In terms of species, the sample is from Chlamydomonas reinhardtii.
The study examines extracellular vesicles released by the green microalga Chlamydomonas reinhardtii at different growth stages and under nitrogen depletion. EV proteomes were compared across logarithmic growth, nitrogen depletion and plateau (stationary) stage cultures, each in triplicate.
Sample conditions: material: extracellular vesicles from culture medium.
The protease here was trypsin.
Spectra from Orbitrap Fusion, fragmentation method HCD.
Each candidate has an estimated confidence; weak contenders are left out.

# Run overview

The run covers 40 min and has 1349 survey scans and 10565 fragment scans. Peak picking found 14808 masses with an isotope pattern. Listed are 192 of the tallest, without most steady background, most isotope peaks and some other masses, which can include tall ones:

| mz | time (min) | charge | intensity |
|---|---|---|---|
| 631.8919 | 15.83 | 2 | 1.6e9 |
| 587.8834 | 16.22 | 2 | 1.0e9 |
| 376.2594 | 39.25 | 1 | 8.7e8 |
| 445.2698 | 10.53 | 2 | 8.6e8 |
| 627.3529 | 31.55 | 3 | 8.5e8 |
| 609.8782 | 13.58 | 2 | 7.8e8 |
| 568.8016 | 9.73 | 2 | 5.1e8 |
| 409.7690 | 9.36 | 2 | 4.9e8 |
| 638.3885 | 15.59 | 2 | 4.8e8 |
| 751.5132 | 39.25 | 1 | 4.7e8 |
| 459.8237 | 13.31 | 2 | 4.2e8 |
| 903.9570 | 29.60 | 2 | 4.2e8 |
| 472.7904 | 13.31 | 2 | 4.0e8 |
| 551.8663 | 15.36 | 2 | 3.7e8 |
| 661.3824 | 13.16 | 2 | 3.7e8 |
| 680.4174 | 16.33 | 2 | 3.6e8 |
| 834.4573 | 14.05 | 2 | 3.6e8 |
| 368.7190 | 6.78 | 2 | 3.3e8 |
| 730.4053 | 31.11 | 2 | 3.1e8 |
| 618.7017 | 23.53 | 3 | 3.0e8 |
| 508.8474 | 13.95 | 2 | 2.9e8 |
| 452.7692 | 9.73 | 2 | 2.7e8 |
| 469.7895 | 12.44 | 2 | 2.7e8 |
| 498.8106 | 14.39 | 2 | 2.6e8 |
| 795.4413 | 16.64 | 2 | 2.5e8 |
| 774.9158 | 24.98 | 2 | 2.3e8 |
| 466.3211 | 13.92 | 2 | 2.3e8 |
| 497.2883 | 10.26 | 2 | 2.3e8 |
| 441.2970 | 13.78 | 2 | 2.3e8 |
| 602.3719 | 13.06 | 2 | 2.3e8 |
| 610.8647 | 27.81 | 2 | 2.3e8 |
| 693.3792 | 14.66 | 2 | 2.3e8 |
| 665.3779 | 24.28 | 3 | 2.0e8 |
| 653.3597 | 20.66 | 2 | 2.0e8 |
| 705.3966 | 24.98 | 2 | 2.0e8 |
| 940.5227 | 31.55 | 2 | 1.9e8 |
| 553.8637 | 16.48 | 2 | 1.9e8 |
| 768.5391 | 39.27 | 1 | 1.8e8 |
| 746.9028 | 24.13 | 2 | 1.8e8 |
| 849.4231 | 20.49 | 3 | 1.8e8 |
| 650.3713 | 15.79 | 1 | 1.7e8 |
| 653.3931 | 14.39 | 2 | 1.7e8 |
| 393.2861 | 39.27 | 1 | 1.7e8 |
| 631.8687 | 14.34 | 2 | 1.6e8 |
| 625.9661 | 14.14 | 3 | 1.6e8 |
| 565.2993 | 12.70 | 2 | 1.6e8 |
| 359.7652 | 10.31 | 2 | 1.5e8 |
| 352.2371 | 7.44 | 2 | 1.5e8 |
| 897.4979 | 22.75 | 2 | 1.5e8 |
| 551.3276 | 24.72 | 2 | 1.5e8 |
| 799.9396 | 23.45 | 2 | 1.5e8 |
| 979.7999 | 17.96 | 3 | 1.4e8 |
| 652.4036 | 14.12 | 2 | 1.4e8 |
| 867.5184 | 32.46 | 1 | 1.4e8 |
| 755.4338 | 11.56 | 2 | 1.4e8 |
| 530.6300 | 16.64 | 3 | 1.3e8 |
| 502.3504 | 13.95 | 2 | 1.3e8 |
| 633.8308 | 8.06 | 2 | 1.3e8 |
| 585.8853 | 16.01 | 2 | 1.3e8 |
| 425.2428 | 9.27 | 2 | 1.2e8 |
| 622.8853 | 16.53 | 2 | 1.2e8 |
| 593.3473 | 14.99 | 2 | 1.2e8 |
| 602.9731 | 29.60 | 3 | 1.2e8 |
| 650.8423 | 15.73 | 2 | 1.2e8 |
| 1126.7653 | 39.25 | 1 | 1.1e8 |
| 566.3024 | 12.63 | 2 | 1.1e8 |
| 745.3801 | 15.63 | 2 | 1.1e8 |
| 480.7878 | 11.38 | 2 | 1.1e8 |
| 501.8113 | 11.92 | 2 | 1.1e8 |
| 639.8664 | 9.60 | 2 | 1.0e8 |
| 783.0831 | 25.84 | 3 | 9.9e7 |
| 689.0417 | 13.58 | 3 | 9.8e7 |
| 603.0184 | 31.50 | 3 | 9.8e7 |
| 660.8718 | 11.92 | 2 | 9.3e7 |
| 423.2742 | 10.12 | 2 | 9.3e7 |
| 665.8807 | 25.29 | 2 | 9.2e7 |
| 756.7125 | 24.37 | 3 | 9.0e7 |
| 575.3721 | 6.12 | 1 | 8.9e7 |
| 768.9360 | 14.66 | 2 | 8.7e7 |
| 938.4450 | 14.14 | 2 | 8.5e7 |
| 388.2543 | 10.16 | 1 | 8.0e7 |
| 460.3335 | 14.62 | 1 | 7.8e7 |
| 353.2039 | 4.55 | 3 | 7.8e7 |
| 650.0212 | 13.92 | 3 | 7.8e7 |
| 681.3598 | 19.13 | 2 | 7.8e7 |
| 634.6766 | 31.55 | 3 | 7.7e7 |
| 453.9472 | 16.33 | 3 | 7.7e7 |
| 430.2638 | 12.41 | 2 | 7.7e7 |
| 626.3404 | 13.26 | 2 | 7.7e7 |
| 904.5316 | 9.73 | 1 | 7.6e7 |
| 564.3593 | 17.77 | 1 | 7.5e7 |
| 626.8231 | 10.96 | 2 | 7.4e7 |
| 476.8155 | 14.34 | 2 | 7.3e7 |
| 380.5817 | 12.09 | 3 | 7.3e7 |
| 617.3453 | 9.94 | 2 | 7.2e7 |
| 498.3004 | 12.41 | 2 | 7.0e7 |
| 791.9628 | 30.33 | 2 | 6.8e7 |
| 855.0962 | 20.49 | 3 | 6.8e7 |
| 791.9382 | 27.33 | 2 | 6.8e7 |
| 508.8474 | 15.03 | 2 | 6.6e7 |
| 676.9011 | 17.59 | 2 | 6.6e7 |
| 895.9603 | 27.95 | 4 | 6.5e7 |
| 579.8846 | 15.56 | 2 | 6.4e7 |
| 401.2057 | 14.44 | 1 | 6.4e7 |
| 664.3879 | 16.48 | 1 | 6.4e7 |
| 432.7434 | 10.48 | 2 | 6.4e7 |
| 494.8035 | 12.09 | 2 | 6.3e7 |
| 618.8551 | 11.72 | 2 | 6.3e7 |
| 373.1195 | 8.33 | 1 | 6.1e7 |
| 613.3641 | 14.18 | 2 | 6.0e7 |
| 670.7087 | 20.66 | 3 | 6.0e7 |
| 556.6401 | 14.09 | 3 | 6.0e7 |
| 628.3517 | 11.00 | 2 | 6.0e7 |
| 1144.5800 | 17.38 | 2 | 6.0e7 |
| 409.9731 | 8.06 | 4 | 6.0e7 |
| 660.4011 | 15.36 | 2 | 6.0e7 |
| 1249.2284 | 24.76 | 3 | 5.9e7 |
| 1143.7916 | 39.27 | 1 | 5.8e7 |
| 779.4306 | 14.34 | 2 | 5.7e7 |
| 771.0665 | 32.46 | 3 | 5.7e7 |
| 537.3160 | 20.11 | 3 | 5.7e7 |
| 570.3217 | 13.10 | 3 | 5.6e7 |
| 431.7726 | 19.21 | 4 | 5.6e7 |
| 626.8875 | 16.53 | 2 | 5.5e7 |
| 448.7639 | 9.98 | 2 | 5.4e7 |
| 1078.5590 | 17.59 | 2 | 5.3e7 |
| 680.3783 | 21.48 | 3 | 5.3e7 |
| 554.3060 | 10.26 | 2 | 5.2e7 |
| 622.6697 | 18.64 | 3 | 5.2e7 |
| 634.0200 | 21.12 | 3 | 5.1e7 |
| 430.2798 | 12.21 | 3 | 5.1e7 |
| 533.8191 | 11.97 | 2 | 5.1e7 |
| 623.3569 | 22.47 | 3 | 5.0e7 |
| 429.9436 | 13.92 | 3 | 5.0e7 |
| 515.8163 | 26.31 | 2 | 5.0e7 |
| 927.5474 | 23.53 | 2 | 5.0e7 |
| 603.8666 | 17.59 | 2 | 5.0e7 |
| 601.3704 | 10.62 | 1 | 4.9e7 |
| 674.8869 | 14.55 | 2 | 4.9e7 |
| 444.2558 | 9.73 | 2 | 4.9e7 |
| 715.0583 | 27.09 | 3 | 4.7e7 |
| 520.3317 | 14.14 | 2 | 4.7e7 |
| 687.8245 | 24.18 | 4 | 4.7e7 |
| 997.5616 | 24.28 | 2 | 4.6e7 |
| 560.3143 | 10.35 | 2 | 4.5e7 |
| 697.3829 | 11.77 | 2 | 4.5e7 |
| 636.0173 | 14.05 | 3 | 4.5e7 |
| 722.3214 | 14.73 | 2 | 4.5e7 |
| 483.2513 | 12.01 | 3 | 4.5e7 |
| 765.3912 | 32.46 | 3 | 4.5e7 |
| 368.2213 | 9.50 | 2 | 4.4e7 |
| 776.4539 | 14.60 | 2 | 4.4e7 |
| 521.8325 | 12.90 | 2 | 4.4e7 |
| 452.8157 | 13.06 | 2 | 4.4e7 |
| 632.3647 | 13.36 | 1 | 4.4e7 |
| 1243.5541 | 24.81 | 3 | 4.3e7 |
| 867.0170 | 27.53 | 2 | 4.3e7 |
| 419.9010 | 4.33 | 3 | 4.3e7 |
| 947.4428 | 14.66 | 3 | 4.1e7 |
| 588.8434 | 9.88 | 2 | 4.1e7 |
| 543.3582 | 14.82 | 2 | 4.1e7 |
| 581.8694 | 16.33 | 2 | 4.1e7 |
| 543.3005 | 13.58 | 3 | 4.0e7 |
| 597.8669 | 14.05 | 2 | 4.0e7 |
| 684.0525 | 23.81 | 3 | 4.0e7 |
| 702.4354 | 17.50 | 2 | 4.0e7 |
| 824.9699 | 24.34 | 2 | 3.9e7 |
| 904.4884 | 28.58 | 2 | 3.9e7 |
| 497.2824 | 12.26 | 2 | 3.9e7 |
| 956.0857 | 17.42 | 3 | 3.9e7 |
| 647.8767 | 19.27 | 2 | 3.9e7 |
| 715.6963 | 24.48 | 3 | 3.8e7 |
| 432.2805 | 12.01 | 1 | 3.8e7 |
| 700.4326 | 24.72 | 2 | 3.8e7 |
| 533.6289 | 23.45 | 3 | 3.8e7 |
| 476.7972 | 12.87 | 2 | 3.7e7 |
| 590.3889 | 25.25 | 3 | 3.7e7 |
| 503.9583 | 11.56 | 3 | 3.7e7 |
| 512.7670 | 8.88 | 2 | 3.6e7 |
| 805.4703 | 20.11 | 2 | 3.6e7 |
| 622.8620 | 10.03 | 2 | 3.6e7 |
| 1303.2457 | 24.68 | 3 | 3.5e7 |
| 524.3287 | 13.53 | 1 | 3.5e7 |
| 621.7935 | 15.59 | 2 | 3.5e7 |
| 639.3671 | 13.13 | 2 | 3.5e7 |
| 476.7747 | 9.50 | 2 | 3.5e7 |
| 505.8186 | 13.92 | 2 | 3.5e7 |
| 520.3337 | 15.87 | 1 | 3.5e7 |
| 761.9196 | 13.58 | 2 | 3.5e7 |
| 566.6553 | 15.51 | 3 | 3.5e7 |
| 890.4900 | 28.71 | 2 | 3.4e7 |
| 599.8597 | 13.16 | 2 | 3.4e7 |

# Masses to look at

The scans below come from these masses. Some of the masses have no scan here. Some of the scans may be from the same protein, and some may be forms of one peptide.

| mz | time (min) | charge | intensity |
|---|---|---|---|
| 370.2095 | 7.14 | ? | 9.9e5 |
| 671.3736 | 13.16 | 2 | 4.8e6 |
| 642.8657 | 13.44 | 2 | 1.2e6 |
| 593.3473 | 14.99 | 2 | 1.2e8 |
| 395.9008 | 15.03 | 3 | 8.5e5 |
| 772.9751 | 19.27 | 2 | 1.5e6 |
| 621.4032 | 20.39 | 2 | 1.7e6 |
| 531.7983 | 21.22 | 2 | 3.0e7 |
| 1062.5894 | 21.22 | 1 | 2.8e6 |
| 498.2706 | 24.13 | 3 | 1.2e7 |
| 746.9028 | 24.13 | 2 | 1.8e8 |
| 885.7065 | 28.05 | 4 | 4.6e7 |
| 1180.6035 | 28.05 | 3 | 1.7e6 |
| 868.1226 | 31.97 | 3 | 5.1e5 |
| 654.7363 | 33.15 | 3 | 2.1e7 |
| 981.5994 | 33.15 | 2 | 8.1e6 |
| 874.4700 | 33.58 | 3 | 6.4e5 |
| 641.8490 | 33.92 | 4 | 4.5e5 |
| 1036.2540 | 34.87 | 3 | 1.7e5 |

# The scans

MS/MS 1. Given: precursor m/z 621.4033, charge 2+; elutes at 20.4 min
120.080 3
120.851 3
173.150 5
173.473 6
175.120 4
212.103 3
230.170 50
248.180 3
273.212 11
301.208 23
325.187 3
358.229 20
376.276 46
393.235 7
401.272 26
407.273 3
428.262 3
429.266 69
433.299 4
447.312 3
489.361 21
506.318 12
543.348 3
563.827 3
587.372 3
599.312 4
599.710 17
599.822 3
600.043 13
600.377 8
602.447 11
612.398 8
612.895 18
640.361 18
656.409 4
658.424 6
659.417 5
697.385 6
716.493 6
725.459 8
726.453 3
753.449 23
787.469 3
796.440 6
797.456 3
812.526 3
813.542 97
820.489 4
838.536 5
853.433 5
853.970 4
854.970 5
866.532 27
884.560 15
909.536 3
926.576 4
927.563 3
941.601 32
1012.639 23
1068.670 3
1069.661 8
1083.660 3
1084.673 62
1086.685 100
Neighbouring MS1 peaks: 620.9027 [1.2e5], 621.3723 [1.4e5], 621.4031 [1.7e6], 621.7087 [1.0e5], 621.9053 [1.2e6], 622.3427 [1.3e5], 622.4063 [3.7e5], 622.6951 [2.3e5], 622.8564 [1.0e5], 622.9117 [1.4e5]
Peptide matches:
- [TMT6plex]-AGAPNLLK[TMT6plex] (confidence 99%)
Protein: Uncharacterized protein (CHLRE_09g392867v5, A0A2K3DCH9)
Labelled peaks:
120.080 3 unassigned
120.851 3 unassigned
173.150 5 unassigned
173.473 6 unassigned
175.120 4 unassigned
212.103 3 PN internal
230.170 50 whole tag
248.180 3 unassigned
273.212 11 a1
301.208 23 b1
325.187 3 PNL internal
358.229 20 b2
376.276 46 y1
393.235 7 unassigned
401.272 26 a3
407.273 3 y5²⁺
428.262 3 unassigned
429.266 69 b3
433.299 4 unassigned
447.312 3 unassigned
489.361 21 y2
506.318 12 unassigned
543.348 3 unassigned
563.827 3 unassigned
587.372 3 unassigned
599.312 4 unassigned
599.710 17 unassigned
599.822 3 unassigned
600.043 13 unassigned
600.377 8 unassigned
602.447 11 y3
612.398 8 prec-H2O²⁺
612.895 18 prec-NH3²⁺
640.361 18 b5
656.409 4 unassigned
658.424 6 unassigned
659.417 5 unassigned
697.385 6 unassigned
716.493 6 y4
725.459 8 unassigned
726.453 3 unassigned
753.449 23 b6
787.469 3 unassigned
796.440 6 unassigned
797.456 3 unassigned
812.526 3 unassigned
813.542 97 y5
820.489 4 unassigned
838.536 5 a7
853.433 5 unassigned
853.970 4 unassigned
854.970 5 unassigned
866.532 27 b7
884.560 15 unassigned
909.536 3 unassigned
926.576 4 unassigned
927.563 3 unassigned
941.601 32 y7
1012.639 23 unassigned
1068.670 3 unassigned
1069.661 8 unassigned
1083.660 3 unassigned
1084.673 62 unassigned
1086.685 100 unassigned

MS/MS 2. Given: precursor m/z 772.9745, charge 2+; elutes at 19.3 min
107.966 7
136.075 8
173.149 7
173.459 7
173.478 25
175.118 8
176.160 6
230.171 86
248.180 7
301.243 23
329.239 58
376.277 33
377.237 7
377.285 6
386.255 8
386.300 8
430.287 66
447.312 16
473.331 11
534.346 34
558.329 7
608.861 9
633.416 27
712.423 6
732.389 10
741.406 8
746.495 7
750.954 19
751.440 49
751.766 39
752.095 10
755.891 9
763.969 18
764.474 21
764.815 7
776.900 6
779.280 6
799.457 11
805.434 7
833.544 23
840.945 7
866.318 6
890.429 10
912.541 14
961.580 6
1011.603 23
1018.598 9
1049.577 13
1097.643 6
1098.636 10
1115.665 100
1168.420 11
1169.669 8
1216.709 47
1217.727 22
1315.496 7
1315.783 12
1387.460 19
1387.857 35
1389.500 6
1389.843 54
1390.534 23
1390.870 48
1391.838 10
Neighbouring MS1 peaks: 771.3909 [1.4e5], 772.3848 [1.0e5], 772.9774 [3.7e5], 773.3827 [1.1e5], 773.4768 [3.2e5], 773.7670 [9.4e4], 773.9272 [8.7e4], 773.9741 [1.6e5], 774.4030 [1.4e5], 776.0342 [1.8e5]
Peptide matches:
- [TMT6plex]-VTPGQSIVSAK[TMT6plex] (confidence 99%)
Protein: Uncharacterized protein (CHLRE_09g392867v5, A0A2K3DCH9)
Labelled peaks:
107.966 7 unassigned
136.075 8 unassigned
173.149 7 unassigned
173.459 7 unassigned
173.478 25 unassigned
175.118 8 unassigned
176.160 6 unassigned
230.171 86 whole tag
248.180 7 unassigned
301.243 23 a1
329.239 58 b1
376.277 33 y1
377.237 7 unassigned
377.285 6 unassigned
386.255 8 unassigned
386.300 8 unassigned
430.287 66 b2
447.312 16 y2
473.331 11 unassigned
534.346 34 y3
558.329 7 y9²⁺
608.861 9 y10²⁺
633.416 27 y4
712.423 6 b5
732.389 10 unassigned
741.406 8 unassigned
746.495 7 y5
750.954 19 unassigned
751.440 49 unassigned
751.766 39 unassigned
752.095 10 unassigned
755.891 9 unassigned
763.969 18 prec-H2O²⁺
764.474 21 prec-NH3²⁺
764.815 7 unassigned
776.900 6 unassigned
779.280 6 unassigned
799.457 11 b6
805.434 7 unassigned
833.544 23 y6
840.945 7 unassigned
866.318 6 unassigned
890.429 10 unassigned
912.541 14 b7
961.580 6 y7
1011.603 23 b8
1018.598 9 y8
1049.577 13 unassigned
1097.643 6 y9-H2O
1098.636 10 b9
1115.665 100 y9
1168.420 11 unassigned
1169.669 8 b10
1216.709 47 y10
1217.727 22 unassigned
1315.496 7 unassigned
1315.783 12 unassigned
1387.460 19 unassigned
1387.857 35 unassigned
1389.500 6 unassigned
1389.843 54 unassigned
1390.534 23 unassigned
1390.870 48 unassigned
1391.838 10 unassigned

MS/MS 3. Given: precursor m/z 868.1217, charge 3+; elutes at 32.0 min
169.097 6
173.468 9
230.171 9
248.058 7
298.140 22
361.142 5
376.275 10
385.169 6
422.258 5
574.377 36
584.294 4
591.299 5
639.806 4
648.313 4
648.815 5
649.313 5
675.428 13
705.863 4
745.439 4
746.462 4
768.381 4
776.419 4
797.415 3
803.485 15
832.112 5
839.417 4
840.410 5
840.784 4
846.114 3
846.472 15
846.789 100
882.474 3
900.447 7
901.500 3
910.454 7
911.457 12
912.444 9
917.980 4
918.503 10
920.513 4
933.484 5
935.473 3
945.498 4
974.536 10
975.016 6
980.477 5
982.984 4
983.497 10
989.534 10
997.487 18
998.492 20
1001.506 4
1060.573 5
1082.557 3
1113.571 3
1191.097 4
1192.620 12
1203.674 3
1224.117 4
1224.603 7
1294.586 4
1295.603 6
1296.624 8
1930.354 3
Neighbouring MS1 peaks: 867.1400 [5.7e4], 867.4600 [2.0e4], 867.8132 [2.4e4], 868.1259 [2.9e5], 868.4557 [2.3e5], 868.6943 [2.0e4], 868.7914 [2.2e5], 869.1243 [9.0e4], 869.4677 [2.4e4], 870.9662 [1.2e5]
Peptide matches:
- [TMT6plex]-M[Oxidation]YDLAASPAEILAADGATPTK[TMT6plex] plus a sodium ion in place of a proton (+21.982 Da), site not determined (confidence 90%)
Protein: Uncharacterized protein (CHLRE_09g392867v5, A0A2K3DCH9)
Labelled peaks:
169.097 6 unassigned
173.468 9 unassigned
230.171 9 whole tag
248.058 7 unassigned
298.140 22 unassigned
361.142 5 unassigned
376.275 10 y1
385.169 6 unassigned
422.258 5 unassigned
574.377 36 y3
584.294 4 unassigned
591.299 5 b3-CH4SO
639.806 4 unassigned
648.313 4 unassigned
648.815 5 unassigned
649.313 5 unassigned
675.428 13 y4
705.863 4 unassigned
745.439 4 unassigned
746.462 4 y5
768.381 4 b4
776.419 4 unassigned
797.415 3 unassigned
803.485 15 y6
832.112 5 unassigned
839.417 4 b5
840.410 5 unassigned
840.784 4 unassigned
846.114 3 unassigned
846.472 15 unassigned
846.789 100 prec-CH4SO³⁺
882.474 3 y16²⁺
900.447 7 unassigned
901.500 3 y7-NH3
910.454 7 b6
911.457 12 unassigned
912.444 9 unassigned
917.980 4 y17²⁺
918.503 10 y7
920.513 4 unassigned
933.484 5 b7-CH4SO
935.473 3 unassigned
945.498 4 unassigned
974.536 10 y18²⁺
975.016 6 unassigned
980.477 5 unassigned
982.984 4 unassigned
983.497 10 unassigned
989.534 10 y8
997.487 18 b7
998.492 20 b7 isotope
1001.506 4 unassigned
1060.573 5 y9
1082.557 3 unassigned
1113.571 3 y20²⁺
1191.097 4 unassigned
1192.620 12 unassigned
1203.674 3 unassigned
1224.117 4 unassigned
1224.603 7 unassigned
1294.586 4 unassigned
1295.603 6 unassigned
1296.624 8 unassigned
1930.354 3 unassigned

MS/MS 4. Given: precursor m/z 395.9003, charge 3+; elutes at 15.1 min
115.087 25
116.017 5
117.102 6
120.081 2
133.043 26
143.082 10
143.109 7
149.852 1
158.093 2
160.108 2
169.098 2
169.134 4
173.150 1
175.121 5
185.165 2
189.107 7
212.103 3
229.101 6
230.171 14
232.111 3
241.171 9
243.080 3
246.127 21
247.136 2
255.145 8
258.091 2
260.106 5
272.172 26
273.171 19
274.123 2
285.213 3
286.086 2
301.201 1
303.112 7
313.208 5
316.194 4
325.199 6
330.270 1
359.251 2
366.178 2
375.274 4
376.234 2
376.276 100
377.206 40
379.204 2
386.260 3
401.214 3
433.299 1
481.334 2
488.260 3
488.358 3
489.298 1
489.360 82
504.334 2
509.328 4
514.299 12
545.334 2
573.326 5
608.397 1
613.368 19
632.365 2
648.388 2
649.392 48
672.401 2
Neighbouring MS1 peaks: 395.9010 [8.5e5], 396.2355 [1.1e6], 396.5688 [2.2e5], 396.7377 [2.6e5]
Peptide matches:
- [TMT6plex]-M[Oxidation]PVVIEPR (confidence 99%)
Protein: Uncharacterized protein (CHLRE_09g392867v5, A0A2K3DCH9)
Labelled peaks:
115.087 25 unassigned
116.017 5 unassigned
117.102 6 unassigned
120.081 2 unassigned
133.043 26 unassigned
143.082 10 unassigned
143.109 7 unassigned
149.852 1 unassigned
158.093 2 y1-NH3
160.108 2 unassigned
169.098 2 unassigned
169.134 4 unassigned
173.150 1 unassigned
175.121 5 y1
185.165 2 unassigned
189.107 7 unassigned
212.103 3 unassigned
229.101 6 unassigned
230.171 14 whole tag
232.111 3 unassigned
241.171 9 unassigned
243.080 3 unassigned
246.127 21 unassigned
247.136 2 unassigned
255.145 8 y2-NH3
258.091 2 unassigned
260.106 5 unassigned
272.172 26 y2
273.171 19 unassigned
274.123 2 unassigned
285.213 3 unassigned
286.086 2 unassigned
301.201 1 unassigned
303.112 7 unassigned
313.208 5 unassigned
316.194 4 unassigned
325.199 6 unassigned
330.270 1 unassigned
359.251 2 unassigned
366.178 2 unassigned
375.274 4 unassigned
376.234 2 unassigned
376.276 100 unassigned
377.206 40 b1
379.204 2 unassigned
386.260 3 unassigned
401.214 3 y3
433.299 1 unassigned
481.334 2 unassigned
488.260 3 unassigned
488.358 3 unassigned
489.298 1 unassigned
489.360 82 unassigned
504.334 2 unassigned
509.328 4 b3-CH4SO
514.299 12 y4
545.334 2 a3
573.326 5 b3
608.397 1 b4-CH4SO
613.368 19 y5
632.365 2 unassigned
648.388 2 unassigned
649.392 48 unassigned
672.401 2 b4

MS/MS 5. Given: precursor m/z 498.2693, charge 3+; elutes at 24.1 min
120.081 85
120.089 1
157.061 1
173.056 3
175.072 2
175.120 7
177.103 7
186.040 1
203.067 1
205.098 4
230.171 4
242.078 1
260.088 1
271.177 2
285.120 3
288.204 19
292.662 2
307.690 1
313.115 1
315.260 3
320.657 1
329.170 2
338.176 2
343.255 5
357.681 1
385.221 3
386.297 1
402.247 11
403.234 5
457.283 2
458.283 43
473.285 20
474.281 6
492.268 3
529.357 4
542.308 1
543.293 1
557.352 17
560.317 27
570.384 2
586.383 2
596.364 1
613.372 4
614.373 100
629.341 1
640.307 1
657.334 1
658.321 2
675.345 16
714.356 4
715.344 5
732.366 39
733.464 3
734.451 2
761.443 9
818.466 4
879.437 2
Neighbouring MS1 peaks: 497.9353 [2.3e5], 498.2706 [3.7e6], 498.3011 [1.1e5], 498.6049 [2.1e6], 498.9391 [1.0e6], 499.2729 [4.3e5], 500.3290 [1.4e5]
Peptide matches:
- [TMT6plex]-IDVGFGN[Deamidated]SANLR (confidence 99%)
Protein: Uncharacterized protein (CHLRE_09g392867v5, A0A2K3DCH9)
Labelled peaks:
120.081 85 F immonium
120.089 1 unassigned
157.061 1 unassigned
173.056 3 GN[Deamidated] internal
175.072 2 N[Deamidated]S-CO internal
175.120 7 y1
177.103 7 GF-CO internal
186.040 1 unassigned
203.067 1 N[Deamidated]S internal
205.098 4 GF internal
230.171 4 whole tag
242.078 1 GN[Deamidated]S-H2O internal
260.088 1 GN[Deamidated]S internal
271.177 2 y2-NH3
285.120 3 unassigned
288.204 19 y2
292.662 2 unassigned
307.690 1 unassigned
313.115 1 unassigned
315.260 3 a1
320.657 1 unassigned
329.170 2 y6-H2O²⁺
338.176 2 y6²⁺
343.255 5 b1
357.681 1 y7-H2O²⁺
385.221 3 y3-NH3
386.297 1 unassigned
402.247 11 y3
403.234 5 unassigned
457.283 2 unassigned
458.283 43 b2
473.285 20 y4
474.281 6 unassigned
492.268 3 prec-H2O³⁺
529.357 4 a3
542.308 1 y5-H2O
543.293 1 y5-NH3
557.352 17 b3
560.317 27 y5
570.384 2 unassigned
586.383 2 a4
596.364 1 b4-H2O
613.372 4 unassigned
614.373 100 b4
629.341 1 unassigned
640.307 1 unassigned
657.334 1 y6-H2O
658.321 2 y6-NH3
675.345 16 y6
714.356 4 y7-H2O
715.344 5 y7-NH3
732.366 39 y7
733.464 3 unassigned
734.451 2 unassigned
761.443 9 b5
818.466 4 b6
879.437 2 y8

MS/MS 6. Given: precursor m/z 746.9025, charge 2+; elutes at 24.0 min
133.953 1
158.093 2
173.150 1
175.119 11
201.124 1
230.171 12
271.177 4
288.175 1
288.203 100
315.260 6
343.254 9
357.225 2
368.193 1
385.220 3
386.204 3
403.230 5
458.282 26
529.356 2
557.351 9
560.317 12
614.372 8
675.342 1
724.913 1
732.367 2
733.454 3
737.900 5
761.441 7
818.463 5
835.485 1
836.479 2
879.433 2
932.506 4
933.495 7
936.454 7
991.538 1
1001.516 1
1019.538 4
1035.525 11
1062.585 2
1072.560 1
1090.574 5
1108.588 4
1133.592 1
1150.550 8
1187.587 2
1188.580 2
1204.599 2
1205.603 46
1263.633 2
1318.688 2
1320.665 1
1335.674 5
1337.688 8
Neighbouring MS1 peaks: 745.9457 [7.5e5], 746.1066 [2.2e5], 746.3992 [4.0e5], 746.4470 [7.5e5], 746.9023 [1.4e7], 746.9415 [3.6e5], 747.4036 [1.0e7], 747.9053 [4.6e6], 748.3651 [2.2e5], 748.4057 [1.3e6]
Same neutral mass as scan 5, at another charge and at about the same time. A modification may sit on another residue here, which would move the fragments between the two sites. Recurring here: that scan's b4, b5, b6, y1, y2, y6, y7 and y8.
Peptide matches:
- [TMT6plex]-IDVGFGNSAN[Deamidated]LR (confidence 99%)
Protein: Uncharacterized protein (CHLRE_09g392867v5, A0A2K3DCH9)
Labelled peaks:
133.953 1 unassigned
158.093 2 y1-NH3
173.150 1 unassigned
175.119 11 y1
201.124 1 unassigned
230.171 12 whole tag
271.177 4 y2-NH3
288.175 1 unassigned
288.203 100 y2
315.260 6 a1
343.254 9 b1
357.225 2 unassigned
368.193 1 unassigned
385.220 3 y3-H2O
386.204 3 y3-NH3
403.230 5 y3
458.282 26 b2
529.356 2 a3
557.351 9 b3
560.317 12 unassigned
614.372 8 b4
675.342 1 y6
724.913 1 unassigned
732.367 2 y7
733.454 3 unassigned
737.900 5 prec-H2O²⁺
761.441 7 b5
818.463 5 b6
835.485 1 unassigned
836.479 2 unassigned
879.433 2 y8
932.506 4 b7
933.495 7 unassigned
936.454 7 y9
991.538 1 a8
1001.516 1 unassigned
1019.538 4 b8
1035.525 11 y10
1062.585 2 a9
1072.560 1 b9-H2O
1090.574 5 b9
1108.588 4 unassigned
1133.592 1 unassigned
1150.550 8 y11
1187.587 2 b10-H2O
1188.580 2 b10-NH3
1204.599 2 unassigned
1205.603 46 b10
1263.633 2 unassigned
1318.688 2 b11
1320.665 1 unassigned
1335.674 5 unassigned
1337.688 8 unassigned

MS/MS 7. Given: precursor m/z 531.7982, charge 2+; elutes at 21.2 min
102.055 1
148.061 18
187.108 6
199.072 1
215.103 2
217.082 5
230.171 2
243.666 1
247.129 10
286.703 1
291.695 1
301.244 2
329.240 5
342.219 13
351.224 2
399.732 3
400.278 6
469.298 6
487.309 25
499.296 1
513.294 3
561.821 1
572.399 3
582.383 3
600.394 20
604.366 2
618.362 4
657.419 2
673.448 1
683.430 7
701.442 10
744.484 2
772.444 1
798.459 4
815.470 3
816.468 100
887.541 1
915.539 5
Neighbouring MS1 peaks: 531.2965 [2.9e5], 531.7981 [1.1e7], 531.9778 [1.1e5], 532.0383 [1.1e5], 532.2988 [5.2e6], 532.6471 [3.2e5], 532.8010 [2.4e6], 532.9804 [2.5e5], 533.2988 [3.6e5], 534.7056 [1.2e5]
Peptide matches:
- [TMT6plex]-VASLTDVE (confidence 99%)
Protein: Uncharacterized protein (CHLRE_09g392867v5, A0A2K3DCH9)
Labelled peaks:
102.055 1 E immonium
148.061 18 y1
187.108 6 DV-CO internal
199.072 1 TD-H2O internal
215.103 2 DV internal
217.082 5 TD internal
230.171 2 whole tag
243.666 1 unassigned
247.129 10 y2
286.703 1 unassigned
291.695 1 unassigned
301.244 2 a1
329.240 5 b1
342.219 13 unassigned
351.224 2 unassigned
399.732 3 unassigned
400.278 6 b2
469.298 6 b3-H2O
487.309 25 b3
499.296 1 unassigned
513.294 3 unassigned
561.821 1 unassigned
572.399 3 a4
582.383 3 b4-H2O
600.394 20 b4
604.366 2 unassigned
618.362 4 unassigned
657.419 2 unassigned
673.448 1 a5
683.430 7 b5-H2O
701.442 10 b5
744.484 2 unassigned
772.444 1 unassigned
798.459 4 b6-H2O
815.470 3 unassigned
816.468 100 b6
887.541 1 a7
915.539 5 b7

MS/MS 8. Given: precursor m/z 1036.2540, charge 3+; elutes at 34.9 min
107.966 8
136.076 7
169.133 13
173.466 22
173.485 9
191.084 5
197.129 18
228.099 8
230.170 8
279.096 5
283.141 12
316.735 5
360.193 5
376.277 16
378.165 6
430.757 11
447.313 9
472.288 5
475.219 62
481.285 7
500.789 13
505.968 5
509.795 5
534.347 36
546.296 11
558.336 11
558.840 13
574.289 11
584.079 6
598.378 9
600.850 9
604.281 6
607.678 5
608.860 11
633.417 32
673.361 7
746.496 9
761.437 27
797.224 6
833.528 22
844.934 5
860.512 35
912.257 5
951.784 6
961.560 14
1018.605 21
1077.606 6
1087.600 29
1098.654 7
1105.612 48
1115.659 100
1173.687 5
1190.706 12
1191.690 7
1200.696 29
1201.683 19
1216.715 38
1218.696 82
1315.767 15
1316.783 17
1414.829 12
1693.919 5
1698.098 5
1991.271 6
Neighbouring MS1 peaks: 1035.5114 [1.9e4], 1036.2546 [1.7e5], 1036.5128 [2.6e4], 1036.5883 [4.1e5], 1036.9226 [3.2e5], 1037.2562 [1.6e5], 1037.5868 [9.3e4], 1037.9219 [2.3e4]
Relative to scan 2, this peptide measures about 1561.81 Da heavier. Shared peaks include scan 2's y4, y5, y6, y8, y9, y9²⁺, y10 and y10²⁺.
Peptide matches:
- [TMT6plex]-TGPLYVTGSIPVYDVVTPGQSIVSAK[TMT6plex] (confidence 99%)
Protein: Uncharacterized protein (CHLRE_09g392867v5, A0A2K3DCH9)
Labelled peaks:
107.966 8 unassigned
136.076 7 Y immonium
169.133 13 PV-CO internal
173.466 22 unassigned
173.485 9 unassigned
191.084 5 unassigned
197.129 18 PV internal
228.099 8 unassigned
230.170 8 whole tag
279.096 5 YD internal
283.141 12 PGQ internal
316.735 5 unassigned
360.193 5 PVY internal
376.277 16 y1
378.165 6 VYD internal
430.757 11 unassigned
447.313 9 y2
472.288 5 y7-H2O²⁺
475.219 62 PVYD internal
481.285 7 unassigned
500.789 13 unassigned
505.968 5 unassigned
509.795 5 unassigned
534.347 36 y3
546.296 11 unassigned
558.336 11 y9²⁺
558.840 13 y9²⁺ isotope
574.289 11 PVYDV internal
584.079 6 unassigned
598.378 9 b4
600.850 9 unassigned
604.281 6 unassigned
607.678 5 unassigned
608.860 11 y10²⁺
633.417 32 y4
673.361 7 PVYDVV internal
746.496 9 y5
761.437 27 b5
797.224 6 unassigned
833.528 22 y6
844.934 5 unassigned
860.512 35 b6
912.257 5 unassigned
951.784 6 unassigned
961.560 14 b7
1018.605 21 y8
1077.606 6 unassigned
1087.600 29 b9-H2O
1098.654 7 unassigned
1105.612 48 b9
1115.659 100 y9
1173.687 5 unassigned
1190.706 12 a10
1191.690 7 unassigned
1200.696 29 b10-H2O
1201.683 19 unassigned
1216.715 38 y10
1218.696 82 b10
1315.767 15 unassigned
1316.783 17 unassigned
1414.829 12 b12
1693.919 5 unassigned
1698.098 5 unassigned
1991.271 6 unassigned

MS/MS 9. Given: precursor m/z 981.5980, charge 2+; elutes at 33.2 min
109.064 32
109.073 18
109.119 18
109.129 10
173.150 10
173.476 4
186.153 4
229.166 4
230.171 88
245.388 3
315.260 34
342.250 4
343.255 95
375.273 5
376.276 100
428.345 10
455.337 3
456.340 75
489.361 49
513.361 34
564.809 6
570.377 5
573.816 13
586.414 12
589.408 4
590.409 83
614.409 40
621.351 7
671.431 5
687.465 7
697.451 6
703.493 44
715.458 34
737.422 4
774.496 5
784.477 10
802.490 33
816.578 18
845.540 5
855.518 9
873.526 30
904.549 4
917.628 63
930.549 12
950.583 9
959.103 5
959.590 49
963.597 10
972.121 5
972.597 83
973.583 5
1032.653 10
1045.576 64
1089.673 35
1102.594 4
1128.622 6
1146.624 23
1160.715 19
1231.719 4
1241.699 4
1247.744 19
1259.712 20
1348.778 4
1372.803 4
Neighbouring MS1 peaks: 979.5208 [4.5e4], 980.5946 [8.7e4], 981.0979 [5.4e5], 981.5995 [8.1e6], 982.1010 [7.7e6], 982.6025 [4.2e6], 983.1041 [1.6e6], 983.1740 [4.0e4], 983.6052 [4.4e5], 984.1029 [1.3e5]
Peptide matches:
- [TMT6plex]-LLGTTSAGDTLLTIK[TMT6plex] (confidence 99%)
Protein: Uncharacterized protein (CHLRE_09g392867v5, A0A2K3DCH9)
Labelled peaks:
109.064 32 unassigned
109.073 18 unassigned
109.119 18 unassigned
109.129 10 unassigned
173.150 10 unassigned
173.476 4 unassigned
186.153 4 unassigned
229.166 4 unassigned
230.171 88 whole tag
245.388 3 unassigned
315.260 34 a1
342.250 4 unassigned
343.255 95 b1
375.273 5 unassigned
376.276 100 y1
428.345 10 a2
455.337 3 unassigned
456.340 75 b2
489.361 49 y2
513.361 34 b3
564.809 6 unassigned
570.377 5 unassigned
573.816 13 unassigned
586.414 12 a4
589.408 4 unassigned
590.409 83 y3
614.409 40 b4
621.351 7 unassigned
671.431 5 unassigned
687.465 7 a5
697.451 6 b5-H2O
703.493 44 y4
715.458 34 b5
737.422 4 unassigned
774.496 5 a6
784.477 10 b6-H2O
802.490 33 b6
816.578 18 y5
845.540 5 unassigned
855.518 9 b7-H2O
873.526 30 b7
904.549 4 unassigned
917.628 63 y6
930.549 12 b8
950.583 9 unassigned
959.103 5 unassigned
959.590 49 unassigned
963.597 10 unassigned
972.121 5 unassigned
972.597 83 prec-H2O²⁺
973.583 5 unassigned
1032.653 10 y7
1045.576 64 b9
1089.673 35 y8
1102.594 4 unassigned
1128.622 6 b10-H2O
1146.624 23 b10
1160.715 19 y9
1231.719 4 a11
1241.699 4 b11-H2O
1247.744 19 y10
1259.712 20 b11
1348.778 4 unassigned
1372.803 4 b12

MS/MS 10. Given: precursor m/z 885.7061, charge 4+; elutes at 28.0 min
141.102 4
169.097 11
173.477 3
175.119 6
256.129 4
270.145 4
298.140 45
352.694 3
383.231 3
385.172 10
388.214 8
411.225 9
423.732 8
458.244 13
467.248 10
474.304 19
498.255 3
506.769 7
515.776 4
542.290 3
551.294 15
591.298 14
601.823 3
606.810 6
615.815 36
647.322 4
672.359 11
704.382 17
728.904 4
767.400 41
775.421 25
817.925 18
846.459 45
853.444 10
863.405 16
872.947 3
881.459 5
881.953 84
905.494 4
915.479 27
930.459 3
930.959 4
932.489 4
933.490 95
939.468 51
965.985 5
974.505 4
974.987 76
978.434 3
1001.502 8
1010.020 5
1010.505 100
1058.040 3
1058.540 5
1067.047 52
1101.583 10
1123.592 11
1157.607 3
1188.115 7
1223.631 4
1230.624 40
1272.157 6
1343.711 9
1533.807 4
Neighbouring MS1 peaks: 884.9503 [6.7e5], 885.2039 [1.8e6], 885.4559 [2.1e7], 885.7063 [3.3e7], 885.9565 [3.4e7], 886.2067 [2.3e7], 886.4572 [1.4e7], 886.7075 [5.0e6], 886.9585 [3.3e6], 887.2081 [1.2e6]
Peptide matches:
- [TMT6plex]-M[Oxidation]YDLAASPAEILAADGATPTK[TMT6plex]DNC[Carbamidomethyl]DSVIR (confidence 90%)
Protein: Uncharacterized protein (CHLRE_09g392867v5, A0A2K3DCH9)
Labelled peaks:
141.102 4 PA-CO internal
169.097 11 PA internal
173.477 3 unassigned
175.119 6 y1
256.129 4 ASP internal
270.145 4 ATP internal
298.140 45 PAE internal
352.694 3 unassigned
383.231 3 unassigned
385.172 10 SPAE internal
388.214 8 unassigned
411.225 9 PAEI internal
423.732 8 unassigned
458.244 13 unassigned
467.248 10 unassigned
474.304 19 y4
498.255 3 unassigned
506.769 7 unassigned
515.776 4 unassigned
542.290 3 unassigned
551.294 15 unassigned
591.298 14 b3-CH4SO
601.823 3 unassigned
606.810 6 unassigned
615.815 36 unassigned
647.322 4 unassigned
672.359 11 unassigned
704.382 17 b4-CH4SO
728.904 4 unassigned
767.400 41 y11²⁺
775.421 25 b5-CH4SO
817.925 18 y12²⁺
846.459 45 b6-CH4SO
853.444 10 y13²⁺
863.405 16 y7
872.947 3 y14-H2O²⁺
881.459 5 unassigned
881.953 84 y14²⁺
905.494 4 unassigned
915.479 27 unassigned
930.459 3 y15-H2O²⁺
930.959 4 y15-NH3²⁺
932.489 4 unassigned
933.490 95 b7-CH4SO
939.468 51 y15²⁺
965.985 5 y16-H2O²⁺
974.505 4 unassigned
974.987 76 y16²⁺
978.434 3 y8
1001.502 8 y17-H2O²⁺
1010.020 5 unassigned
1010.505 100 y17²⁺
1058.040 3 y18-H2O²⁺
1058.540 5 y18-NH3²⁺
1067.047 52 y18²⁺
1101.583 10 b9-CH4SO
1123.592 11 y19²⁺
1157.607 3 unassigned
1188.115 7 y20²⁺
1223.631 4 y21²⁺
1230.624 40 b10-CH4SO
1272.157 6 y22²⁺
1343.711 9 b11-CH4SO
1533.807 4 y11

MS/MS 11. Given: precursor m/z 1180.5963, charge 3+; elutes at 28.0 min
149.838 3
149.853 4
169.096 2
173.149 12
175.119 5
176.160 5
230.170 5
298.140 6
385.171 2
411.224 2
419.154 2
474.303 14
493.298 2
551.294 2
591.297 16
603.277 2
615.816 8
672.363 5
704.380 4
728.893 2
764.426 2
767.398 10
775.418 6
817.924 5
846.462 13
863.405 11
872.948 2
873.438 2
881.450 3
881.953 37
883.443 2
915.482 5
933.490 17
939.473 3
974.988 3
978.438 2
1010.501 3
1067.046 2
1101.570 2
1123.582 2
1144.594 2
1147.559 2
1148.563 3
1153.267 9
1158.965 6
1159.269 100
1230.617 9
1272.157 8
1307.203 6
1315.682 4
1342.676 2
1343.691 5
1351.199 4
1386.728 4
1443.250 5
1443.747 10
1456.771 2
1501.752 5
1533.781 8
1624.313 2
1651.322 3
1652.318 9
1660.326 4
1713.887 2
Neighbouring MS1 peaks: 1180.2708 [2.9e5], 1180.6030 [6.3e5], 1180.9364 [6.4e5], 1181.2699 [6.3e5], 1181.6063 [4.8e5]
Same neutral mass as scan 10, at another charge and at about the same time. Recurring here: that scan's y12²⁺, y14²⁺, y15²⁺, y16²⁺, y17²⁺, y18²⁺, y19²⁺ and y22²⁺.
Peptide matches:
- [TMT6plex]-M[Oxidation]YDLAASPAEILAADGATPTK[TMT6plex]DNC[Carbamidomethyl]DSVIR (confidence 99%)
Protein: Uncharacterized protein (CHLRE_09g392867v5, A0A2K3DCH9)
Labelled peaks:
149.838 3 unassigned
149.853 4 unassigned
169.096 2 unassigned
173.149 12 unassigned
175.119 5 y1
176.160 5 unassigned
230.170 5 whole tag
298.140 6 PAE internal
385.171 2 SPAE internal
411.224 2 PAEI internal
419.154 2 unassigned
474.303 14 y4
493.298 2 unassigned
551.294 2 unassigned
591.297 16 b3-CH4SO
603.277 2 unassigned
615.816 8 unassigned
672.363 5 unassigned
704.380 4 b4-CH4SO
728.893 2 unassigned
764.426 2 unassigned
767.398 10 y11²⁺
775.418 6 b5-CH4SO
817.924 5 y12²⁺
846.462 13 b6-CH4SO
863.405 11 y7
872.948 2 y14-H2O²⁺
873.438 2 y14-NH3²⁺
881.450 3 unassigned
881.953 37 y14²⁺
883.443 2 unassigned
915.482 5 unassigned
933.490 17 b7-CH4SO
939.473 3 y15²⁺
974.988 3 y16²⁺
978.438 2 y8
1010.501 3 y17²⁺
1067.046 2 y18²⁺
1101.570 2 unassigned
1123.582 2 y19²⁺
1144.594 2 unassigned
1147.559 2 b9-H2O
1148.563 3 unassigned
1153.267 9 unassigned
1158.965 6 unassigned
1159.269 100 prec-CH4SO³⁺
1230.617 9 b10-CH4SO
1272.157 8 y22²⁺
1307.203 6 unassigned
1315.682 4 y23²⁺
1342.676 2 y24-NH3²⁺
1343.691 5 unassigned
1351.199 4 y24²⁺
1386.728 4 y25²⁺
1443.250 5 y26²⁺
1443.747 10 y26²⁺ isotope
1456.771 2 unassigned
1501.752 5 unassigned
1533.781 8 y11
1624.313 2 unassigned
1651.322 3 unassigned
1652.318 9 unassigned
1660.326 4 unassigned
1713.887 2 b15-CH4SO

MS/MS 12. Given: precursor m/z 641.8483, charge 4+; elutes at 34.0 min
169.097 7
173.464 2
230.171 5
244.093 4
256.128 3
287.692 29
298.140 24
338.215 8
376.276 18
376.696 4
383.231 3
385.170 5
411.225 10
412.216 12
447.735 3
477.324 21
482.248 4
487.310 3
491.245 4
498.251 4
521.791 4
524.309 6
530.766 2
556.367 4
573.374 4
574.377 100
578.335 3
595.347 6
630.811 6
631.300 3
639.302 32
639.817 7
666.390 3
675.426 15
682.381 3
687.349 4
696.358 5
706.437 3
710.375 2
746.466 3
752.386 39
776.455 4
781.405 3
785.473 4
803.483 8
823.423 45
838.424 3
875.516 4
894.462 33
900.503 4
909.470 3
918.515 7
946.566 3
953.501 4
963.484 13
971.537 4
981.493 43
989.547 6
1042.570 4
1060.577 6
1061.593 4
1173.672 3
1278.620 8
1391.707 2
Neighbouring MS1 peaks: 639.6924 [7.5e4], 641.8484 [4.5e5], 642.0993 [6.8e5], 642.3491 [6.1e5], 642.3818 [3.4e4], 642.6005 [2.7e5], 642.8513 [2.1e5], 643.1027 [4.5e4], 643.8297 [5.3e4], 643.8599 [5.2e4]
Against scan 3, the neutral mass is about 37.98 Da lighter. The peaks in common include scan 3's y1, y3, y4, y5, y6, y7, y8 and y9.
Peptide matches:
- [TMT6plex]-MYDLAASPAEILAADGATPTK[TMT6plex] (confidence 99%)
Protein: Uncharacterized protein (CHLRE_09g392867v5, A0A2K3DCH9)
Labelled peaks:
169.097 7 PA internal
173.464 2 unassigned
230.171 5 whole tag
244.093 4 ADG internal
256.128 3 ASP internal
287.692 29 y3²⁺
298.140 24 PAE internal
338.215 8 y4²⁺
376.276 18 y1
376.696 4 unassigned
383.231 3 unassigned
385.170 5 SPAE internal
411.225 10 PAEI internal
412.216 12 unassigned
447.735 3 unassigned
477.324 21 y2
482.248 4 unassigned
487.310 3 unassigned
491.245 4 unassigned
498.251 4 unassigned
521.791 4 y9-H2O²⁺
524.309 6 PAEIL internal
530.766 2 unassigned
556.367 4 y3-H2O
573.374 4 unassigned
574.377 100 y3
578.335 3 y10-H2O²⁺
595.347 6 PAEILA internal
630.811 6 unassigned
631.300 3 unassigned
639.302 32 b3
639.817 7 unassigned
666.390 3 unassigned
675.426 15 y4
682.381 3 unassigned
687.349 4 unassigned
696.358 5 unassigned
706.437 3 unassigned
710.375 2 unassigned
746.466 3 y5
752.386 39 b4
776.455 4 unassigned
781.405 3 unassigned
785.473 4 y6-H2O
803.483 8 y6
823.423 45 b5
838.424 3 unassigned
875.516 4 unassigned
894.462 33 b6
900.503 4 y7-H2O
909.470 3 unassigned
918.515 7 y7
946.566 3 unassigned
953.501 4 a7
963.484 13 b7-H2O
971.537 4 y8-H2O
981.493 43 b7
989.547 6 y8
1042.570 4 y9-H2O
1060.577 6 y9
1061.593 4 unassigned
1173.672 3 y10
1278.620 8 b10
1391.707 2 b11

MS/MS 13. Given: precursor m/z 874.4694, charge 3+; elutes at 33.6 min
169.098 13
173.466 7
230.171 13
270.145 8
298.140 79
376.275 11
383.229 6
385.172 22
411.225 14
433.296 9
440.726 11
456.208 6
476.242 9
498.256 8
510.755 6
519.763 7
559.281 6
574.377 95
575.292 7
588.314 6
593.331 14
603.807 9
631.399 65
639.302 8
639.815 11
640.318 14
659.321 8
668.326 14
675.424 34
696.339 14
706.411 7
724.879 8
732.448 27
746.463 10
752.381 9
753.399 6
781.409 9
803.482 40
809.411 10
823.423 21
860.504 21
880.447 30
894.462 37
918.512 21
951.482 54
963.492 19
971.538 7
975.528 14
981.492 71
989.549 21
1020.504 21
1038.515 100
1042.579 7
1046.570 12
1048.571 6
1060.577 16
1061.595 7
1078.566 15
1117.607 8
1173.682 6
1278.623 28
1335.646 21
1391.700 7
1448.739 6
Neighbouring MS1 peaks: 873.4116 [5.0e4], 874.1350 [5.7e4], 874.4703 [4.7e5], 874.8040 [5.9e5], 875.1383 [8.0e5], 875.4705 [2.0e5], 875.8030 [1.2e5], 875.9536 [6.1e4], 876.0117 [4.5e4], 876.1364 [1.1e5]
Peptide matches:
- [TMT6plex]-MYD[Carbamidomethyl]LAASPAEILAADGATPTK[TMT6plex] (confidence 30%)
- [TMT6plex]-M[Carbamidomethyl]YDLAASPAEILAADGATPTK[TMT6plex] (confidence 20%)
Protein: Uncharacterized protein (CHLRE_09g392867v5, A0A2K3DCH9), if the peptide is right
Labelled peaks for the leading candidate:
169.098 13 PA internal
173.466 7 unassigned
230.171 13 whole tag
270.145 8 ATP internal
298.140 79 PAE internal
376.275 11 y1
383.229 6 unassigned
385.172 22 SPAE internal
411.225 14 PAEI internal
433.296 9 unassigned
440.726 11 unassigned
456.208 6 unassigned
476.242 9 unassigned
498.256 8 unassigned
510.755 6 unassigned
519.763 7 unassigned
559.281 6 unassigned
574.377 95 y3
575.292 7 unassigned
588.314 6 unassigned
593.331 14 unassigned
603.807 9 unassigned
631.399 65 unassigned
639.302 8 unassigned
639.815 11 unassigned
640.318 14 unassigned
659.321 8 unassigned
668.326 14 a3
675.424 34 y4
696.339 14 unassigned
706.411 7 unassigned
724.879 8 unassigned
732.448 27 unassigned
746.463 10 y5
752.381 9 unassigned
753.399 6 unassigned
781.409 9 a4
803.482 40 y6
809.411 10 b4
823.423 21 unassigned
860.504 21 unassigned
880.447 30 b5
894.462 37 unassigned
918.512 21 y7
951.482 54 b6
963.492 19 unassigned
971.538 7 y8-H2O
975.528 14 unassigned
981.492 71 unassigned
989.549 21 y8
1020.504 21 b7-H2O
1038.515 100 b7
1042.579 7 y9-H2O
1046.570 12 unassigned
1048.571 6 unassigned
1060.577 16 y9
1061.595 7 unassigned
1078.566 15 unassigned
1117.607 8 unassigned
1173.682 6 y10
1278.623 28 unassigned
1335.646 21 b10
1391.700 7 unassigned
1448.739 6 b11

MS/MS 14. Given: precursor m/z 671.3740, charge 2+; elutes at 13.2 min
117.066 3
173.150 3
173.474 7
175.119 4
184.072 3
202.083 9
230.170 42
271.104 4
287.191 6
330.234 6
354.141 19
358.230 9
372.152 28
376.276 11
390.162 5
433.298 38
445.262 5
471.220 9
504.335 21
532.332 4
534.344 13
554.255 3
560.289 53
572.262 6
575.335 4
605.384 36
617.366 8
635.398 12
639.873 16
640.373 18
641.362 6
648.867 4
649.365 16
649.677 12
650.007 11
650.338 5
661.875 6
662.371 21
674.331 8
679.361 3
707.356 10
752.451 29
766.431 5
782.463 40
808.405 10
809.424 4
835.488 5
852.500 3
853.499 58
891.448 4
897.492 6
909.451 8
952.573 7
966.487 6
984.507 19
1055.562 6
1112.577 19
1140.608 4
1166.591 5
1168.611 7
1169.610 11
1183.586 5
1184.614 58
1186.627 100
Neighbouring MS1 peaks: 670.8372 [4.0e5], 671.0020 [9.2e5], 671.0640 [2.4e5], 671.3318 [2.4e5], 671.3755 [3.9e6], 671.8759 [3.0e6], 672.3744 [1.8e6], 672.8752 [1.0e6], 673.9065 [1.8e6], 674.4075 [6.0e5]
Peptide matches:
- [TMT6plex]-GASDFTTGK[TMT6plex] (confidence 99%)
Protein: Uncharacterized protein (CHLRE_09g392867v5, A0A2K3DCH9)
Labelled peaks:
117.066 3 unassigned
173.150 3 unassigned
173.474 7 unassigned
175.119 4 unassigned
184.072 3 unassigned
202.083 9 unassigned
230.170 42 whole tag
271.104 4 unassigned
287.191 6 b1
330.234 6 a2
354.141 19 unassigned
358.230 9 b2
372.152 28 unassigned
376.276 11 y1
390.162 5 unassigned
433.298 38 y2
445.262 5 b3
471.220 9 unassigned
504.335 21 unassigned
532.332 4 unassigned
534.344 13 y3
554.255 3 unassigned
560.289 53 b4
572.262 6 unassigned
575.335 4 unassigned
605.384 36 unassigned
617.366 8 unassigned
635.398 12 y4
639.873 16 unassigned
640.373 18 unassigned
641.362 6 unassigned
648.867 4 unassigned
649.365 16 unassigned
649.677 12 unassigned
650.007 11 unassigned
650.338 5 unassigned
661.875 6 unassigned
662.371 21 prec-H2O²⁺
674.331 8 unassigned
679.361 3 a5
707.356 10 b5
752.451 29 unassigned
766.431 5 unassigned
782.463 40 y5
808.405 10 b6
809.424 4 unassigned
835.488 5 unassigned
852.500 3 unassigned
853.499 58 unassigned
891.448 4 b7-H2O
897.492 6 y6
909.451 8 b7
952.573 7 unassigned
966.487 6 b8
984.507 19 y7
1055.562 6 y8
1112.577 19 unassigned
1140.608 4 unassigned
1166.591 5 unassigned
1168.611 7 unassigned
1169.610 11 unassigned
1183.586 5 unassigned
1184.614 58 unassigned
1186.627 100 unassigned

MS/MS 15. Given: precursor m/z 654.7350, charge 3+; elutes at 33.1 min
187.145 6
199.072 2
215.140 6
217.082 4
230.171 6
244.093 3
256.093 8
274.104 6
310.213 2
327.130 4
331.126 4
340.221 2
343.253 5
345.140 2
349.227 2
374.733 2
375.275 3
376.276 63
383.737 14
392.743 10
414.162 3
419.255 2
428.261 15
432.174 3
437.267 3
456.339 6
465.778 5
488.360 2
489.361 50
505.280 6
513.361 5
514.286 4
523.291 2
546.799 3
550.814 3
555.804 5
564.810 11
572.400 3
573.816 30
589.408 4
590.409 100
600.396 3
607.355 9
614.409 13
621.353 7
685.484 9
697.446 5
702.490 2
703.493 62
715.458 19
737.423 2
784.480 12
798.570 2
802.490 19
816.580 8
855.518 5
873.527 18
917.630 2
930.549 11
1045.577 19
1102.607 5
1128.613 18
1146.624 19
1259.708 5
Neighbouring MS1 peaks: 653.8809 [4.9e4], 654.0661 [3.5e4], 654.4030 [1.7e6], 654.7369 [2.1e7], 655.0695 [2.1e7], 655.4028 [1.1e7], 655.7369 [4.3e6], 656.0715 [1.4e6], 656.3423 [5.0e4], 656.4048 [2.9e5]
The same neutral mass as scan 9, in a different charge state and at about the same time. Shared peaks include scan 9's b10, b11, y1, y2, y3, y4, y5 and y6.
Peptide matches:
- [TMT6plex]-LLGTTSAGDTLLTIK[TMT6plex] (confidence 99%)
Protein: Uncharacterized protein (CHLRE_09g392867v5, A0A2K3DCH9)
Labelled peaks:
187.145 6 TL-CO internal
199.072 2 DT-H2O internal
215.140 6 TL internal
217.082 4 DT internal
230.171 6 whole tag
244.093 3 AGD internal
256.093 8 GDT-H2O internal
274.104 6 GDT internal
310.213 2 unassigned
327.130 4 unassigned
331.126 4 SAGD internal
340.221 2 unassigned
343.253 5 b1
345.140 2 AGDT internal
349.227 2 unassigned
374.733 2 unassigned
375.275 3 unassigned
376.276 63 y1
383.737 14 unassigned
392.743 10 unassigned
414.162 3 unassigned
419.255 2 unassigned
428.261 15 unassigned
432.174 3 unassigned
437.267 3 unassigned
456.339 6 b2
465.778 5 unassigned
488.360 2 unassigned
489.361 50 y2
505.280 6 unassigned
513.361 5 b3
514.286 4 unassigned
523.291 2 unassigned
546.799 3 unassigned
550.814 3 unassigned
555.804 5 unassigned
564.810 11 unassigned
572.400 3 y3-H2O
573.816 30 unassigned
589.408 4 unassigned
590.409 100 y3
600.396 3 unassigned
607.355 9 unassigned
614.409 13 b4
621.353 7 unassigned
685.484 9 y4-H2O
697.446 5 b5-H2O
702.490 2 unassigned
703.493 62 y4
715.458 19 b5
737.423 2 unassigned
784.480 12 b6-H2O
798.570 2 y5-H2O
802.490 19 b6
816.580 8 y5
855.518 5 b7-H2O
873.527 18 b7
917.630 2 y6
930.549 11 b8
1045.577 19 b9
1102.607 5 unassigned
1128.613 18 b10-H2O
1146.624 19 b10
1259.708 5 b11

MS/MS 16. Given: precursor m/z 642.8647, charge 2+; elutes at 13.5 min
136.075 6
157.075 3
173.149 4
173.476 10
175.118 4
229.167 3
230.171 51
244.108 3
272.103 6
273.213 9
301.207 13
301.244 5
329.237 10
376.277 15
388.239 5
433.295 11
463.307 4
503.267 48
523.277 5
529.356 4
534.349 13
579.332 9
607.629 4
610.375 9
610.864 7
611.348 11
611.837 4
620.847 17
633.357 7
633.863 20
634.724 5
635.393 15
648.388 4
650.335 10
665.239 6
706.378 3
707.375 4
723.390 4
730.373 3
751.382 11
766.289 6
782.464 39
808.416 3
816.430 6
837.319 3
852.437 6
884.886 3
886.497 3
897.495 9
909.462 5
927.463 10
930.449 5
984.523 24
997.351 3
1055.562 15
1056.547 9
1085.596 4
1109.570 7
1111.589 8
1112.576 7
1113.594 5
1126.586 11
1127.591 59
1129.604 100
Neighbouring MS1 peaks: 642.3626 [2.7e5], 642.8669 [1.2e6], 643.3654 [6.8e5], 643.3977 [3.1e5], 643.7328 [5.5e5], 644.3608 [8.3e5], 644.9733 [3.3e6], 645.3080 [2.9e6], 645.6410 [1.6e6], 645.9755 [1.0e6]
Compared with scan 14, the neutral mass is about 57.02 Da lighter. The peaks in common include scan 14's y1, y2, y3, y4, y5, y6 and y7. Shifted by that mass: scan 14's b2 to 301.207 (b1 here), b3 to 388.239 (b2 here), b4 to 503.267 (b3 here), b5 to 650.335 (b4 here), b6 to 751.382 (b5 here).
Peptide matches:
- [TMT6plex]-ASDFTTGK[TMT6plex] (confidence 99%)
Protein: Uncharacterized protein (CHLRE_09g392867v5, A0A2K3DCH9)
Labelled peaks:
136.075 6 unassigned
157.075 3 unassigned
173.149 4 unassigned
173.476 10 unassigned
175.118 4 unassigned
229.167 3 unassigned
230.171 51 whole tag
244.108 3 unassigned
272.103 6 unassigned
273.213 9 a1
301.207 13 b1
301.244 5 unassigned
329.237 10 unassigned
376.277 15 y1
388.239 5 b2
433.295 11 y2
463.307 4 unassigned
503.267 48 b3
523.277 5 unassigned
529.356 4 unassigned
534.349 13 y3
579.332 9 unassigned
607.629 4 unassigned
610.375 9 unassigned
610.864 7 unassigned
611.348 11 unassigned
611.837 4 unassigned
620.847 17 unassigned
633.357 7 unassigned
633.863 20 prec-H2O²⁺
634.724 5 unassigned
635.393 15 y4
648.388 4 unassigned
650.335 10 b4
665.239 6 unassigned
706.378 3 unassigned
707.375 4 unassigned
723.390 4 a5
730.373 3 unassigned
751.382 11 b5
766.289 6 unassigned
782.464 39 y5
808.416 3 unassigned
816.430 6 unassigned
837.319 3 unassigned
852.437 6 b6
884.886 3 unassigned
886.497 3 unassigned
897.495 9 y6
909.462 5 b7
927.463 10 unassigned
930.449 5 unassigned
984.523 24 y7
997.351 3 unassigned
1055.562 15 unassigned
1056.547 9 unassigned
1085.596 4 unassigned
1109.570 7 unassigned
1111.589 8 unassigned
1112.576 7 unassigned
1113.594 5 unassigned
1126.586 11 unassigned
1127.591 59 unassigned
1129.604 100 unassigned

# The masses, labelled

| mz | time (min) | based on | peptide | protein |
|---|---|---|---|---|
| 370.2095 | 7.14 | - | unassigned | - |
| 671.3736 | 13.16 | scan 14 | [TMT6plex]-GASDFTTGK[TMT6plex] | Uncharacterized protein (A0A2K3DCH9) |
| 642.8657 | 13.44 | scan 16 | [TMT6plex]-ASDFTTGK[TMT6plex] | Uncharacterized protein (A0A2K3DCH9) |
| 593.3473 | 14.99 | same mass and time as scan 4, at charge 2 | [TMT6plex]-M[Oxidation]PVVIEPR | Uncharacterized protein (A0A2K3DCH9) |
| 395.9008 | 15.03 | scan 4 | [TMT6plex]-M[Oxidation]PVVIEPR | Uncharacterized protein (A0A2K3DCH9) |
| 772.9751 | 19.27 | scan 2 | [TMT6plex]-VTPGQSIVSAK[TMT6plex] | Uncharacterized protein (A0A2K3DCH9) |
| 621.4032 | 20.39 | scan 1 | [TMT6plex]-AGAPNLLK[TMT6plex] | Uncharacterized protein (A0A2K3DCH9) |
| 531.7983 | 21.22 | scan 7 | [TMT6plex]-VASLTDVE | Uncharacterized protein (A0A2K3DCH9) |
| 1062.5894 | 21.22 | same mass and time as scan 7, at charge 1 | [TMT6plex]-VASLTDVE | Uncharacterized protein (A0A2K3DCH9) |
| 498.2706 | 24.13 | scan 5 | [TMT6plex]-IDVGFGN[Deamidated]SANLR | Uncharacterized protein (A0A2K3DCH9) |
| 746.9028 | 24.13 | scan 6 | [TMT6plex]-IDVGFGNSAN[Deamidated]LR | Uncharacterized protein (A0A2K3DCH9) |
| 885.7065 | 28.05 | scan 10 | [TMT6plex]-M[Oxidation]YDLAASPAEILAADGATPTK[TMT6plex]DNC[Carbamidomethyl]DSVIR | Uncharacterized protein (A0A2K3DCH9) |
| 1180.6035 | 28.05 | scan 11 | [TMT6plex]-M[Oxidation]YDLAASPAEILAADGATPTK[TMT6plex]DNC[Carbamidomethyl]DSVIR | Uncharacterized protein (A0A2K3DCH9) |
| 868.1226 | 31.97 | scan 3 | [TMT6plex]-M[Oxidation]YDLAASPAEILAADGATPTK[TMT6plex] and a sodium ion in place of a proton (+21.982 Da), position not fixed by the fragments | Uncharacterized protein (A0A2K3DCH9) |
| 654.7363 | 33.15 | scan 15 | [TMT6plex]-LLGTTSAGDTLLTIK[TMT6plex] | Uncharacterized protein (A0A2K3DCH9) |
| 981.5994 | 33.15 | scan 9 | [TMT6plex]-LLGTTSAGDTLLTIK[TMT6plex] | Uncharacterized protein (A0A2K3DCH9) |
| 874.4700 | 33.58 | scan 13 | [TMT6plex]-MYD[Carbamidomethyl]LAASPAEILAADGATPTK[TMT6plex] (only a guess) | Uncharacterized protein (A0A2K3DCH9), if the peptide is right |
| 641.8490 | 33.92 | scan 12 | [TMT6plex]-MYDLAASPAEILAADGATPTK[TMT6plex] | Uncharacterized protein (A0A2K3DCH9) |
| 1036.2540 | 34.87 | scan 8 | [TMT6plex]-TGPLYVTGSIPVYDVVTPGQSIVSAK[TMT6plex] | Uncharacterized protein (A0A2K3DCH9) |

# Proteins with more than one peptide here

- Scans 1, 2, 3, 4, 5, 6, 7, 8, 9, 10, 11, 12, 14, 15 and 16: 11 peptides of Uncharacterized protein (CHLRE_09g392867v5, A0A2K3DCH9). These scans cover residues 2436-2444, 2470-2495, 2558-2565, 2621-2628, 2665-2679, 2724-2731, 2869-2897 and 2945-2956 of its 4389 residues. Scan 13 may belong here too.